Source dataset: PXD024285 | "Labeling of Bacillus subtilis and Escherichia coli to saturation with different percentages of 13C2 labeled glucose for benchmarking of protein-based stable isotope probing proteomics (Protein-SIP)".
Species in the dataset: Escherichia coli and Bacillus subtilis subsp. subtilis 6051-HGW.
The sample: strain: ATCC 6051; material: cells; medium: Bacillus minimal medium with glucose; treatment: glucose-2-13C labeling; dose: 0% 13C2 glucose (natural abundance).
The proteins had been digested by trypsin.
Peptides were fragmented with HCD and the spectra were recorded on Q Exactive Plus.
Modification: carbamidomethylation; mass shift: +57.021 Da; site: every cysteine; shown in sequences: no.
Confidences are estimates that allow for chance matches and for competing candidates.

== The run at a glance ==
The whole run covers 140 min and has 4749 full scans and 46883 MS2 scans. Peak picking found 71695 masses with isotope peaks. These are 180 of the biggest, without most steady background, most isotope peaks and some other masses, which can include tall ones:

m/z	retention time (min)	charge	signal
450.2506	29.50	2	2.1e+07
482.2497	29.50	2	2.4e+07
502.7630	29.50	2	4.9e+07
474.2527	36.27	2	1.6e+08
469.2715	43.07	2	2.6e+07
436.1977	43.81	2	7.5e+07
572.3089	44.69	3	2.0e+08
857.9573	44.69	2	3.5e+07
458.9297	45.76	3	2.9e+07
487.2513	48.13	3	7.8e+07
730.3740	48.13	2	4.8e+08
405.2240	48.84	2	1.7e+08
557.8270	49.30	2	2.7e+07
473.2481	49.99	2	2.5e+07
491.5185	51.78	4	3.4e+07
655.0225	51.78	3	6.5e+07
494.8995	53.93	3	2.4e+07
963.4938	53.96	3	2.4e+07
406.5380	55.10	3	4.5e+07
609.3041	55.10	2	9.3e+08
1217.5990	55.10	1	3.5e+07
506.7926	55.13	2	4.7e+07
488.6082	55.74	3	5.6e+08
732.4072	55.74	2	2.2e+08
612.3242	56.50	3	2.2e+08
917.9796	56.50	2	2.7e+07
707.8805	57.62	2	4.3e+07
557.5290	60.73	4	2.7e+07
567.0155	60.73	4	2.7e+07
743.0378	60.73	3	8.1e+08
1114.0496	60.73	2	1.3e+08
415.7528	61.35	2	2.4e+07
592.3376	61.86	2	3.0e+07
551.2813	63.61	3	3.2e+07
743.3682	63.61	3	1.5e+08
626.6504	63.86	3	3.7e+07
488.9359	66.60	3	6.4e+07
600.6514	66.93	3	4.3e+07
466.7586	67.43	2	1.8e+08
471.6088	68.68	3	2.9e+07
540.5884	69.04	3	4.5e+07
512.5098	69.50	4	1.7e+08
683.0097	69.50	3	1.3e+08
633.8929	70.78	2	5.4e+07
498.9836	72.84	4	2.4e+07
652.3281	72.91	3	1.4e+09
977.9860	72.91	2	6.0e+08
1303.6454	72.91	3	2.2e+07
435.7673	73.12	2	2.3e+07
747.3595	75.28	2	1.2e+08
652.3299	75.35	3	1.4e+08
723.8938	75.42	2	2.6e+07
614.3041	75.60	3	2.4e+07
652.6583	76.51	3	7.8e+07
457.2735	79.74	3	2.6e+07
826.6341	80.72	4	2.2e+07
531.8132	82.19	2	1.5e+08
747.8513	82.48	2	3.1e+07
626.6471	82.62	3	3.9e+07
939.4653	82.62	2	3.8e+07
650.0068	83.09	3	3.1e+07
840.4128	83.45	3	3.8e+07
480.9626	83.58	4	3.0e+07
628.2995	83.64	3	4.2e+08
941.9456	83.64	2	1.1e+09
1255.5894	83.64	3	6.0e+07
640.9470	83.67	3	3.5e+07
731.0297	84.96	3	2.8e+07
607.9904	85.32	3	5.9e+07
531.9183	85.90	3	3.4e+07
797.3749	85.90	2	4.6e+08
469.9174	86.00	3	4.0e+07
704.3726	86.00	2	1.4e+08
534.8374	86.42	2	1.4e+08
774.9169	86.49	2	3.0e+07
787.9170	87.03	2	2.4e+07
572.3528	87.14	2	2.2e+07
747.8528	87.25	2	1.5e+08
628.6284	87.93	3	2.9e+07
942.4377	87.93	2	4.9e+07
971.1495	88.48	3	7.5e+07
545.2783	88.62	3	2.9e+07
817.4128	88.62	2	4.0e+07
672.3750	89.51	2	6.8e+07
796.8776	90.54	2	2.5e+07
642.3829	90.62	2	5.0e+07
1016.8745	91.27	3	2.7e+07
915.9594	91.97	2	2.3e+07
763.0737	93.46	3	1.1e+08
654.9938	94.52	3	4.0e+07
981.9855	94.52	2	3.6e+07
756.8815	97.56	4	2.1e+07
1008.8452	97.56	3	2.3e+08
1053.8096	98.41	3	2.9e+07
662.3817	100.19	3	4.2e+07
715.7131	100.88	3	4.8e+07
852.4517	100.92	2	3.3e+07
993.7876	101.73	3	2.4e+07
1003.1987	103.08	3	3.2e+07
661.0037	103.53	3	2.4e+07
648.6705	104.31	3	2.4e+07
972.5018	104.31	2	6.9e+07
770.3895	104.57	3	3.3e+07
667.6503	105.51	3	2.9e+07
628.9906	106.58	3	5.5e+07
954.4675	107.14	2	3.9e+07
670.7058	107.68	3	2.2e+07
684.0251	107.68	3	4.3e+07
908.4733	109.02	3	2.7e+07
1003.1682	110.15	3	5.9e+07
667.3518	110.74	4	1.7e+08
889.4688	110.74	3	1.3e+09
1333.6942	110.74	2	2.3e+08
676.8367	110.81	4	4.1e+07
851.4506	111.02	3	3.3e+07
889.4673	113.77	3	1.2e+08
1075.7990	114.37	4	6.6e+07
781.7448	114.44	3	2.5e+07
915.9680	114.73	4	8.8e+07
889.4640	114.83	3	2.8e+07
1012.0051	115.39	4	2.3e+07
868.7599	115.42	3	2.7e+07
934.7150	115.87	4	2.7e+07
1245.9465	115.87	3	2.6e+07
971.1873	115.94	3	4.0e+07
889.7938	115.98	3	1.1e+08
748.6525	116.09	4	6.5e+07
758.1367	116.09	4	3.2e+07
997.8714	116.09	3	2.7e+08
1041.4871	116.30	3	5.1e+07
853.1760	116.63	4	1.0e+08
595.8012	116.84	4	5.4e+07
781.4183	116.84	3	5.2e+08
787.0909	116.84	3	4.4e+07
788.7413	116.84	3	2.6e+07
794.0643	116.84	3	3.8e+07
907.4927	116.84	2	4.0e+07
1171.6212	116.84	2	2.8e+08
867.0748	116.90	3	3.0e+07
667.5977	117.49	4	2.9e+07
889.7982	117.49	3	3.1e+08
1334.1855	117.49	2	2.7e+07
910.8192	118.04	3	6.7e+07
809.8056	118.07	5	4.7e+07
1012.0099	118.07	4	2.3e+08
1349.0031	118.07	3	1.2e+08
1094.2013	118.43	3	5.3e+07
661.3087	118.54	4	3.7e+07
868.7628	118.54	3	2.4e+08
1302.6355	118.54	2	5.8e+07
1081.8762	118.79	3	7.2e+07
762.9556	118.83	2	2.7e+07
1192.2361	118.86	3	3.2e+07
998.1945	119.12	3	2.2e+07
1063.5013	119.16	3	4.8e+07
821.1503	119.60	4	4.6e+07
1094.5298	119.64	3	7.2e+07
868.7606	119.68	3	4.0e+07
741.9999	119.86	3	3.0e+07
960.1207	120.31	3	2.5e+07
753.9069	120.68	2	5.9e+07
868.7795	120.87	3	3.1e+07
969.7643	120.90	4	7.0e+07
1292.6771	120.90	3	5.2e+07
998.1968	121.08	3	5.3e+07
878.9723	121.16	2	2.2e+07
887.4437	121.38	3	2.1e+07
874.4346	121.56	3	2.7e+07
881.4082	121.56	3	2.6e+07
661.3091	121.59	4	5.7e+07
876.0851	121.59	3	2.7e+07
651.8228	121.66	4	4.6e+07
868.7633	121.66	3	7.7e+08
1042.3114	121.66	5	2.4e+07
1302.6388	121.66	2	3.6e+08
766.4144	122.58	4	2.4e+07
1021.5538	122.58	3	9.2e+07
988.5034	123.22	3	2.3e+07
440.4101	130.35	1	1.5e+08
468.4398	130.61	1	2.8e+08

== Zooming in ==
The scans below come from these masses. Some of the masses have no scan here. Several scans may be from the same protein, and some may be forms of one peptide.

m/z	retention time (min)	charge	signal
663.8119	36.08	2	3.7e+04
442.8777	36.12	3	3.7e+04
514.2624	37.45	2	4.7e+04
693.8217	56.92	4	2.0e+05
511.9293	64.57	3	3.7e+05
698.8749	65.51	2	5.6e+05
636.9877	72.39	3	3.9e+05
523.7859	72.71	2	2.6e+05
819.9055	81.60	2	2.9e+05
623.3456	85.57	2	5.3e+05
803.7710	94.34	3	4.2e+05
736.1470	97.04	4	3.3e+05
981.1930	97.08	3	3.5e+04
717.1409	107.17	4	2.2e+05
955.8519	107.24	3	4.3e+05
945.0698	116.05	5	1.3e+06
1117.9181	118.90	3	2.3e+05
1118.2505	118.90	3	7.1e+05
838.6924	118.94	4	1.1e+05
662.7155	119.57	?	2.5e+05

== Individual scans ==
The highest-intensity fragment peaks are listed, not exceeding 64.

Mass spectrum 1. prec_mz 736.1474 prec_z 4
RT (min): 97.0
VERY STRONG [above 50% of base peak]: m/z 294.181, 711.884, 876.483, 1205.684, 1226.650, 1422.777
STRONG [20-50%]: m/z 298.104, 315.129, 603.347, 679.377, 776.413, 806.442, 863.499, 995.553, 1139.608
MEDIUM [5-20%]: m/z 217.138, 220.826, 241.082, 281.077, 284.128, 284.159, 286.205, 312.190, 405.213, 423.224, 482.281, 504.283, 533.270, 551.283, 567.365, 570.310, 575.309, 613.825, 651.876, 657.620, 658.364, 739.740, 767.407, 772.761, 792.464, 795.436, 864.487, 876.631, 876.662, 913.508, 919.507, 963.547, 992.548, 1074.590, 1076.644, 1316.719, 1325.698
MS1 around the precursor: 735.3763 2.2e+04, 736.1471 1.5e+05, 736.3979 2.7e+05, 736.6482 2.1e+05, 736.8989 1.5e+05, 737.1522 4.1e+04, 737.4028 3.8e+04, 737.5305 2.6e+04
Peptide: GQEPITVRPGELLEPVSFEAIKQEFK
P(correct): 0.99
Close rivals: none
Marked peaks: 284.159 int. PVS; 294.181 y2; 298.104 b3-NH3; 312.190 int. PIT; 315.129 b3; 405.213 y3-H2O; 423.224 y3; 533.270 y4-H2O; 551.283 y4; 567.365 int. PITVR; 570.310 y9^2; 613.825 y10^2; 657.620 y23^4; 679.377 y5; 711.884 y12^2; 739.740 y19^3; 767.407 y13-H2O^2; 772.761 y20^3; 776.413 y13^2; 792.464 y6; 806.442 y21^3; 863.499 y7; 876.483 y23^3; 919.507 y24^3; 992.548 y8; 1139.608 y9; 1226.650 y10; 1325.698 y11; 1422.777 y12

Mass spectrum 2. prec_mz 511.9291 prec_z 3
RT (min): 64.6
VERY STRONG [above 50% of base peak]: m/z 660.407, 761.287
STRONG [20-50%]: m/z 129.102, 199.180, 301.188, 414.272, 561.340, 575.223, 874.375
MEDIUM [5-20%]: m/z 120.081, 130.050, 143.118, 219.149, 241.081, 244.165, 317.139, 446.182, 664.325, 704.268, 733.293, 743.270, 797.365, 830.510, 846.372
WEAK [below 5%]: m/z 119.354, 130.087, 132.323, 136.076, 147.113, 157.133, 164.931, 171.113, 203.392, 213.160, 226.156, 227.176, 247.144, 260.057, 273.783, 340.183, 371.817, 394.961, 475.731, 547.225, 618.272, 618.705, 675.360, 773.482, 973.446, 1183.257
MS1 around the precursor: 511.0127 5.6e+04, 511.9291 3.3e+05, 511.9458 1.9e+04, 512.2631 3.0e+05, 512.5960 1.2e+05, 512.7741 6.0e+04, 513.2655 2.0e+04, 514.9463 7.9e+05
Peptide: RCEEEGIVFIGPK
P(correct): 0.99
Close rivals: none
Marked peaks: 120.081 immonium F; 129.102 y1-H2O; 130.087 y1-NH3; 143.118 int. GI-CO; 147.113 y1; 171.113 int. GI; 213.160 int. IV; 219.149 int. VF-CO; 226.156 y2-H2O; 244.165 y2; 247.144 int. VF; 301.188 y3; 317.139 b2; 414.272 y4; 446.182 b3; 547.225 a4; 561.340 y5; 575.223 b4; 660.407 y6; 704.268 b5; 733.293 a6; 743.270 b6-H2O; 761.287 b6; 773.482 y7; 830.510 y8; 846.372 a7; 874.375 b7; 973.446 b8

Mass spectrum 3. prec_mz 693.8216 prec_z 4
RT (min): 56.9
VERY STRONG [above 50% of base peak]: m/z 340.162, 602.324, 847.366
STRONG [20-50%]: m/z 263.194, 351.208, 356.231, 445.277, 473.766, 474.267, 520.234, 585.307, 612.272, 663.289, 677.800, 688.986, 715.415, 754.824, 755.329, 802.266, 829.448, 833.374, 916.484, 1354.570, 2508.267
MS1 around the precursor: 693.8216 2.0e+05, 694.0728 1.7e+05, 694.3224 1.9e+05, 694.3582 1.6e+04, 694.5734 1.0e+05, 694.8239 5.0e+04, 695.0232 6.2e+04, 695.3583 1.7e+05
Peptide: SPHTEIYEHEMPGGQYSNLQQQAK
P(correct): 0.90
Close rivals: none
Marked peaks: 340.162 int. PGGQ; 474.267 y4; 585.307 y5-NH3; 602.324 y5; 612.272 b10^2; 677.800 b11^2; 715.415 y6; 754.824 b13^2; 755.329 b13^2 iso1; 829.448 y7; 847.366 b15^2; 916.484 y8; 1354.570 b11

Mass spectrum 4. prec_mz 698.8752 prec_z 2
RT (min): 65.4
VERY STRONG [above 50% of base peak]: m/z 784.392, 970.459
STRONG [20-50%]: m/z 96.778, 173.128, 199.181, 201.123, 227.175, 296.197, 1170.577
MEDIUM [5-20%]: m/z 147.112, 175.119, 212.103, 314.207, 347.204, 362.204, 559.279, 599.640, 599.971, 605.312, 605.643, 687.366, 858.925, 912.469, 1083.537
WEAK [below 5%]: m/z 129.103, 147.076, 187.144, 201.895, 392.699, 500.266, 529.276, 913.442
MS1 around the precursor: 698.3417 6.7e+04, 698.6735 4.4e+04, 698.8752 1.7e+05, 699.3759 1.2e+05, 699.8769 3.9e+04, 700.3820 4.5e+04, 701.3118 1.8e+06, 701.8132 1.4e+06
Peptide: LISIGEPQPDATR
P(correct): 0.99
Close rivals: none
Marked peaks: 173.128 int. IS-CO; 175.119 y1; 199.181 a2; 201.123 int. IS; 227.175 b2; 296.197 b3-H2O; 314.207 b3; 347.204 y3; 392.699 y7^2; 559.279 y5; 784.392 y7; 913.442 y8; 970.459 y9; 1083.537 y10; 1170.577 y11

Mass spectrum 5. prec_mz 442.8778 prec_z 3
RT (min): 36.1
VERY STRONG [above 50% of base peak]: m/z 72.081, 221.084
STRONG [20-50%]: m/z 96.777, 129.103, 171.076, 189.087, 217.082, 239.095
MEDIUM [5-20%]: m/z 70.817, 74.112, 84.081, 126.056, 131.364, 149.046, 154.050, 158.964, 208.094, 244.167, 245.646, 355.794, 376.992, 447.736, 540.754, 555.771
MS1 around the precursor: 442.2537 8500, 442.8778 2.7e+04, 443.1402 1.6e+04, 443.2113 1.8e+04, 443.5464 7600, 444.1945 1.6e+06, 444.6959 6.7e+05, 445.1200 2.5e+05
Peptide: SESEVKEAYER
P(correct): 0.60
Close rivals: none
Marked peaks: 72.081 immonium V; 84.081 immonium K-NH3; 189.087 a2; 217.082 b2; 447.736 y7^2; 555.771 y9^2

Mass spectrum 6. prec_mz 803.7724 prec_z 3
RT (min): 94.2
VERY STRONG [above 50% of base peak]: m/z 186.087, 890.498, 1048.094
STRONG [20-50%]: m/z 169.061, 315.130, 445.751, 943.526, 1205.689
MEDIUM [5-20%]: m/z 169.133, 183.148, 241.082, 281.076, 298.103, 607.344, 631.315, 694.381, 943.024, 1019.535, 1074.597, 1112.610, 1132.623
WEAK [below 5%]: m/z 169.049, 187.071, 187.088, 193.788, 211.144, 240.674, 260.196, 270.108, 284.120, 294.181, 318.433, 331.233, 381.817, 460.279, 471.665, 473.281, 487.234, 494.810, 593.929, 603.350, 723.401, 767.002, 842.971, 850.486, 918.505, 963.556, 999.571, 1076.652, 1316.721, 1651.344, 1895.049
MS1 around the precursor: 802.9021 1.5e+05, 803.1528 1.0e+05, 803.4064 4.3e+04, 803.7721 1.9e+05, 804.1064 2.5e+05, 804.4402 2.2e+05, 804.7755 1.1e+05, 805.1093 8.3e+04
Compared with scan 1, this peptide measures about 532.27 Da lighter. Recurring here: scan 1's b3. Shifted by that mass: scan 1's y6 to 260.196 (y2 here), y7 to 331.233 (y3 here), y8 to 460.279 (y4 here), y9 to 607.344 (y5 here), y10 to 694.381 (y6 here).
Peptide: GQEPITVRPGELLEPVSFEAIK
P(correct): 0.99
Close rivals: none
Marked peaks: 169.061 b2-NH3; 183.148 int. PI-CO; 186.087 b2; 187.071 int. GE; 211.144 int. PI; 260.196 y2; 298.103 b3-NH3; 315.130 b3; 331.233 y3; 445.751 y8^2; 460.279 y4; 607.344 y5; 694.381 y6; 842.971 y15^2; 890.498 y8; 943.024 y17^2; 943.526 y17^2 iso1; 999.571 y18^2; 1019.535 y9; 1048.094 y19^2; 1112.610 y20^2; 1132.623 y10

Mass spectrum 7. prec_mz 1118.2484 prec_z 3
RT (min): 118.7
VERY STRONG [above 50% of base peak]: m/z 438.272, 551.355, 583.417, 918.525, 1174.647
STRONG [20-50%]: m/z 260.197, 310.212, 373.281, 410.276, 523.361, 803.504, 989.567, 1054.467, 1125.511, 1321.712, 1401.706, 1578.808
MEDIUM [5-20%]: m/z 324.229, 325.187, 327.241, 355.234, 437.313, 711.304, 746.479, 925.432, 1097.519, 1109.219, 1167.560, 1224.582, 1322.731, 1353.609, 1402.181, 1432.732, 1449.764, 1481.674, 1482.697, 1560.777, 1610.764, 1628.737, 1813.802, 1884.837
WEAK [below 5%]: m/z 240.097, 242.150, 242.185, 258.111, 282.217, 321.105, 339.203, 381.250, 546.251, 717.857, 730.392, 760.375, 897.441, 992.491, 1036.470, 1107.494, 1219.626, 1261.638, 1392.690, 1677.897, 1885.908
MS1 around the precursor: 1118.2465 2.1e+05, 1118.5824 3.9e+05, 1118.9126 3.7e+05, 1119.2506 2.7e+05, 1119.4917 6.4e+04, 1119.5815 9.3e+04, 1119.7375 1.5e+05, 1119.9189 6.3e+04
Peptide: AGIPVIPGSDGPAETLEAVEQFGQAN[Deamidated]GYPIIIK
P(correct): 0.99
Close rivals: none
Marked peaks: 242.150 b3; 242.185 y2-H2O; 260.197 y2; 310.212 int. IPV; 324.229 int. PII; 339.203 b4; 373.281 y3; 410.276 a5; 437.313 int. PIII; 438.272 b5; 523.361 a6; 551.355 b6; 583.417 y5; 746.479 y6; 803.504 y7; 918.525 y8; 989.567 y9; 1174.647 y11; 1261.638 b14; 1321.712 y12; 1392.690 y27-H2O^2; 1401.706 y27^2; 1432.732 y13-NH3; 1449.764 y13; 1578.808 y14; 1677.897 y15

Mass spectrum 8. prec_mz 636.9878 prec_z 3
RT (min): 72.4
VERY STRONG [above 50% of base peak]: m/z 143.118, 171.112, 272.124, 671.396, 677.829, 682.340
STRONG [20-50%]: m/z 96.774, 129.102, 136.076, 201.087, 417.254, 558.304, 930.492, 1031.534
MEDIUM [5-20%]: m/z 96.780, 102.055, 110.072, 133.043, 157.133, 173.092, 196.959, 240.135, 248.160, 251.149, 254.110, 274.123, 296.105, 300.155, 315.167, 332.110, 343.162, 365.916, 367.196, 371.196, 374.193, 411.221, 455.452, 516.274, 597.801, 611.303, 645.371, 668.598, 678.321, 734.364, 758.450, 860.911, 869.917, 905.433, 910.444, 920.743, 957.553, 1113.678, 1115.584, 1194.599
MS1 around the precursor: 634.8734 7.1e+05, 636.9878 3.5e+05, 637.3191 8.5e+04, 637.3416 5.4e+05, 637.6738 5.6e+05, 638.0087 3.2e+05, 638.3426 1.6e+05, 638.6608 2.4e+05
Peptide: VAEAAICYTGDILDKNR
P(correct): 0.99
Close rivals: none
Marked peaks: 102.055 immonium E; 133.043 immonium C(cam); 136.076 immonium Y; 143.118 a2; 171.112 b2; 173.092 int. AE-CO; 201.087 int. AE; 254.110 int. AEA-H2O; 272.124 int. AEA; 300.155 b3; 371.196 b4; 417.254 y3; 516.274 y9^2; 597.801 y10^2; 645.371 y5; 677.829 y11^2; 734.364 y12^2; 758.450 y6; 860.911 y15-H2O^2; 869.917 y15^2; 905.433 y16^2; 930.492 y8; 1031.534 y9; 1194.599 y10
Probably mixed in: VHHIALLTDDIAAEYTK/3 at m/z 637.34, with 248.160 y2; 374.193 b3; 411.221 y3; 611.303 y5; 671.396 b6; 682.340 y6; 910.444 y8

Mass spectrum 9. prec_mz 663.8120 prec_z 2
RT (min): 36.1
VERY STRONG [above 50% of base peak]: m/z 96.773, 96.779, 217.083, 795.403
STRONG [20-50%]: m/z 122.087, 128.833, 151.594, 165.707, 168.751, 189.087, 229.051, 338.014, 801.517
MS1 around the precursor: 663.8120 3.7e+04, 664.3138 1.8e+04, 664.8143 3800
Peptide: SESEVKEAYER
P(correct): 0.60
Close rivals: none
Marked peaks: 189.087 a2; 217.083 b2; 795.403 y6

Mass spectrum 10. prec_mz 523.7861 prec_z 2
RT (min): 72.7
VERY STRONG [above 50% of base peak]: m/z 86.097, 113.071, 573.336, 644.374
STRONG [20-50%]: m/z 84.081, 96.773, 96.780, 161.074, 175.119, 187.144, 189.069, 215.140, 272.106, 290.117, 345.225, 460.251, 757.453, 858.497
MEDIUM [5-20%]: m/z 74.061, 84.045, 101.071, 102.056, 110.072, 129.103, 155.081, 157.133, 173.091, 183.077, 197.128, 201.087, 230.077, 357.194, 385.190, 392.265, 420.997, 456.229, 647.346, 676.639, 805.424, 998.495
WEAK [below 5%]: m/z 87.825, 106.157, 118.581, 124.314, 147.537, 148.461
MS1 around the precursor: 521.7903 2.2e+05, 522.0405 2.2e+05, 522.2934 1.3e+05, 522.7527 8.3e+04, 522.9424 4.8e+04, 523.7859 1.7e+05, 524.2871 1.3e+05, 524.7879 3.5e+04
Peptide: GMTLAIDAVR
P(correct): 0.99
Close rivals: none
Marked peaks: 74.061 immonium T; 86.097 immonium L/I; 161.074 a2; 175.119 y1; 187.144 int. TL-CO; 189.069 b2; 197.128 int. TL-H2O; 215.140 int. TL; 272.106 b3-H2O; 290.117 b3; 345.225 y3; 385.190 b4-H2O; 456.229 b5-H2O; 460.251 y4; 573.336 y5; 644.374 y6; 757.453 y7; 858.497 y8

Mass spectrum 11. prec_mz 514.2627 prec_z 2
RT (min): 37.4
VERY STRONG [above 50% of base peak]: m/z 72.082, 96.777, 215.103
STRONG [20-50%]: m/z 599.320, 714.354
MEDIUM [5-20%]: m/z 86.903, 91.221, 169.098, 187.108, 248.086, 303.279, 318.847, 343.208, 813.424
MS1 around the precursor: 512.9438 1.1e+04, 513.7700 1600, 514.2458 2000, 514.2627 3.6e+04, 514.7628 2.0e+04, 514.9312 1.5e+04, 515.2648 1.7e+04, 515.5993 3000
Peptide: VDVDQQPAR
P(correct): 0.99
Close rivals: none
Marked peaks: 72.082 immonium V; 169.098 int. PA; 187.108 a2; 215.103 b2; 343.208 y3; 599.320 y5; 714.354 y6; 813.424 y7

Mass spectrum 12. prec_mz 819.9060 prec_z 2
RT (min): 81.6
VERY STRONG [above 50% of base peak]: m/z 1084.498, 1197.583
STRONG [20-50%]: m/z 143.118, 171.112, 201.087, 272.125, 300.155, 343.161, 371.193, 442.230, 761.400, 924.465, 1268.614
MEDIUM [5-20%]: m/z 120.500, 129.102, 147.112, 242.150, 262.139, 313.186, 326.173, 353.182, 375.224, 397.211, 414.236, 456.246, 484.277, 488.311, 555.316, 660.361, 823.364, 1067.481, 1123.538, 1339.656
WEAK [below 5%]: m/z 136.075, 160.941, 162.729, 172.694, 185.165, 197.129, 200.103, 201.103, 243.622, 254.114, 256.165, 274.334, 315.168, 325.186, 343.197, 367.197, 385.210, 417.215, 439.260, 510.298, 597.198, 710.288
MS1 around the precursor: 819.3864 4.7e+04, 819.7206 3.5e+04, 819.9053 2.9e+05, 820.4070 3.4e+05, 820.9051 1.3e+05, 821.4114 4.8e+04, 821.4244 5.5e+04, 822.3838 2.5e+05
Against scan 8, the neutral mass is about 270.14 Da lighter. Shared peaks include that scan's b2, b3 and b4. Moved by the same mass: that scan's y3 to 147.112 (y1 here), y5 to 375.224 (y3 here), y6 to 488.311 (y4 here), y8 to 660.361 (y6 here), y9 to 761.400 (y7 here).
Peptide: VAEAAICYTGDILDK
P(correct): 0.99
Close rivals: none
Marked peaks: 129.102 y1-H2O; 136.075 immonium Y; 143.118 a2; 147.112 y1; 171.112 b2; 201.087 int. AE; 254.114 int. AEA-H2O; 256.165 int. AAI; 262.139 y2; 272.125 int. AEA; 300.155 b3; 343.161 int. AEAA; 343.197 a4; 353.182 b4-H2O; 371.193 b4; 375.224 y3; 385.210 int. EAAI; 414.236 a5; 442.230 b5; 488.311 y4; 555.316 b6; 660.361 y6; 761.400 y7; 924.465 y8; 1067.481 y9-NH3; 1084.498 y9; 1197.583 y10; 1268.614 y11; 1339.656 y12

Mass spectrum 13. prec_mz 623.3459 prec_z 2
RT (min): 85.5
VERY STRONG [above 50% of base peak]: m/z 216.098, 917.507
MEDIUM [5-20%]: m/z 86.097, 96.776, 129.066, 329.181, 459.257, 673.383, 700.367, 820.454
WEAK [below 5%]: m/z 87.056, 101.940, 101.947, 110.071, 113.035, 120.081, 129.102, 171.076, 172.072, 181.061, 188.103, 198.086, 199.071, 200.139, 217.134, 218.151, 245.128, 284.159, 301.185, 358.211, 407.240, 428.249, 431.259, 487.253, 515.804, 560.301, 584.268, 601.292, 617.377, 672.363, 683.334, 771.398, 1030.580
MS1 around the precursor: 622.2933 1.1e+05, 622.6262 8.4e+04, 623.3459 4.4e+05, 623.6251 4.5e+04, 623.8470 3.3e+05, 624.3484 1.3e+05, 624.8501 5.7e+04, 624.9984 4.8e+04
Peptide: TNIPFLENVAK
P(correct): 0.99
Close rivals: none
Marked peaks: 86.097 immonium L/I; 87.056 immonium N; 120.081 immonium F; 129.102 y1-H2O; 188.103 a2; 198.086 b2-H2O; 199.071 b2-NH3; 200.139 y2-H2O; 216.098 b2; 217.134 int. PF-CO; 218.151 y2; 245.128 int. PF; 301.185 a3; 329.181 b3; 358.211 int. IPF; 431.259 y4; 459.257 y8^2; 487.253 int. PFLE; 515.804 y9^2; 560.301 y5; 673.383 y6; 700.367 int. PFLENV; 820.454 y7; 917.507 y8; 1030.580 y9

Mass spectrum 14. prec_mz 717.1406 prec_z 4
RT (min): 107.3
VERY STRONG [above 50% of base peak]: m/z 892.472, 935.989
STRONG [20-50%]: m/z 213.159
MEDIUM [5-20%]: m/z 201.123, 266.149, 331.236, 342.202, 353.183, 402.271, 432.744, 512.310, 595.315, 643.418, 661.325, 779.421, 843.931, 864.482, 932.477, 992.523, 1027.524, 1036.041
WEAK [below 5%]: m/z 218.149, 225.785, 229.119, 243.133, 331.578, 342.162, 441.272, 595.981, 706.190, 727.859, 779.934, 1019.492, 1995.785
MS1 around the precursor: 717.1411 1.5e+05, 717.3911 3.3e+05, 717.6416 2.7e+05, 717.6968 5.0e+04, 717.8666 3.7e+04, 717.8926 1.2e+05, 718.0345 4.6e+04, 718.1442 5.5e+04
Peptide: VIEVAPSVSLSPELRDQICEAAVALAK
P(correct): 0.99
Close rivals: none
Marked peaks: 201.123 y2-NH3; 213.159 b2; 218.149 y2; 229.119 int. EV; 243.133 int. IE; 331.236 y3; 342.202 b3; 402.271 y4; 441.272 b4; 512.310 b5; 595.315 y16^3; 643.418 y7; 779.421 y14^2; 843.931 y15^2; 864.482 b9-H2O; 892.472 y16^2; 932.477 y9; 935.989 y17^2; 992.523 y18^2; 1027.524 y19-NH3^2; 1036.041 y19^2

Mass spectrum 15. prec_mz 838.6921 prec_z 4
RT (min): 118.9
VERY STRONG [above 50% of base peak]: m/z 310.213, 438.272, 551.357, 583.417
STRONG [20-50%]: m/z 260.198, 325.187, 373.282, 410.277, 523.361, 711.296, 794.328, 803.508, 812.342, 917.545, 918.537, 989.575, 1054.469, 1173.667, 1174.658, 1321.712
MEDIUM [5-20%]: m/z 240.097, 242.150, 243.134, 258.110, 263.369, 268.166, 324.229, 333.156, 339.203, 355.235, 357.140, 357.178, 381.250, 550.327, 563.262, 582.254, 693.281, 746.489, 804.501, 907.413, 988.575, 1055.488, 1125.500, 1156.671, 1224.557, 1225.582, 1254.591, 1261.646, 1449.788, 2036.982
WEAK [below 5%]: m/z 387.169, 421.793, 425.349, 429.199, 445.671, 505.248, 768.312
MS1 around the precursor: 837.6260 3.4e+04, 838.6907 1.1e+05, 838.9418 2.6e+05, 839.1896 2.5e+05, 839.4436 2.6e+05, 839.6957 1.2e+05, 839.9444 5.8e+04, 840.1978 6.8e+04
Against scan 7, this peptide measures about 0.98 Da lighter. The peaks in common include scan 7's b5, b6, b14, y2, y3, y5, y6 and y7. Shifted by that mass: that scan's y8 to 917.545, y9 to 988.575, y11 to 1173.667.
Peptide: AGIPVIPGSDGPAETLEAVEQFGQANGYPIIIK
P(correct): 0.90
Close rivals: none
Marked peaks: 240.097 int. EQ-H2O; 242.150 b3; 243.134 int. LE; 258.110 int. EQ; 260.198 y2; 268.166 int. GIP; 310.213 int. IPV; 324.229 int. PII; 333.156 int. QFG; 339.203 b4; 357.140 int. PGSD; 357.178 int. VEQ; 373.282 y3; 410.277 a5; 429.199 int. EAVE; 438.272 b5; 523.361 a6; 551.357 b6; 583.417 y5; 746.489 y6; 803.508 y7; 917.545 y8; 988.575 y9; 1173.667 y11; 1261.646 b14

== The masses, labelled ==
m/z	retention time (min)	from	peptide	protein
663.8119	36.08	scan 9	SESEVKEAYER (uncertain)	pyc, if the peptide is right
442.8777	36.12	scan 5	SESEVKEAYER (uncertain)	pyc, if the peptide is right
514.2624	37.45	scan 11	VDVDQQPAR	pyc
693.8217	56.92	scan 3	SPHTEIYEHEMPGGQYSNLQQQAK	pyc
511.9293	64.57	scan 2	RCEEEGIVFIGPK	pyc
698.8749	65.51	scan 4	LISIGEPQPDATR	pyc
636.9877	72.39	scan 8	VAEAAICYTGDILDKNR	pyc
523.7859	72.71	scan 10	GMTLAIDAVR	pyc
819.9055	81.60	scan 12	VAEAAICYTGDILDK	pyc
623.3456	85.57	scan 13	TNIPFLENVAK	pyc
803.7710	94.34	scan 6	GQEPITVRPGELLEPVSFEAIK	pyc
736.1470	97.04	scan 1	GQEPITVRPGELLEPVSFEAIKQEFK	pyc
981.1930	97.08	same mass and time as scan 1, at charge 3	GQEPITVRPGELLEPVSFEAIKQEFK	pyc
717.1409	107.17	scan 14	VIEVAPSVSLSPELRDQICEAAVALAK	pyc
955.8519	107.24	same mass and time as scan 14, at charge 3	VIEVAPSVSLSPELRDQICEAAVALAK	pyc
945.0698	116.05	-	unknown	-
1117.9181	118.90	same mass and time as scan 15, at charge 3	AGIPVIPGSDGPAETLEAVEQFGQANGYPIIIK	pyc
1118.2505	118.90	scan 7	AGIPVIPGSDGPAETLEAVEQFGQAN[Deamidated]GYPIIIK	pyc
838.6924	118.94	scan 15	AGIPVIPGSDGPAETLEAVEQFGQANGYPIIIK	pyc
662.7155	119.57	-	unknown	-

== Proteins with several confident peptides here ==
- Scans 1, 2, 3, 4, 6, 7, 8, 10, 11, 12, 13, 14 and 15: 12 peptides of Pyruvate carboxylase (pyc, Q9KWU4). These scans cover residues 99-111, 131-163, 243-269, 428-438, 502-510, 656-665, 670-686, 824-847, 938-963 and 1030-1042 of its 1148 residues. Scans 5 and 9 may belong here too.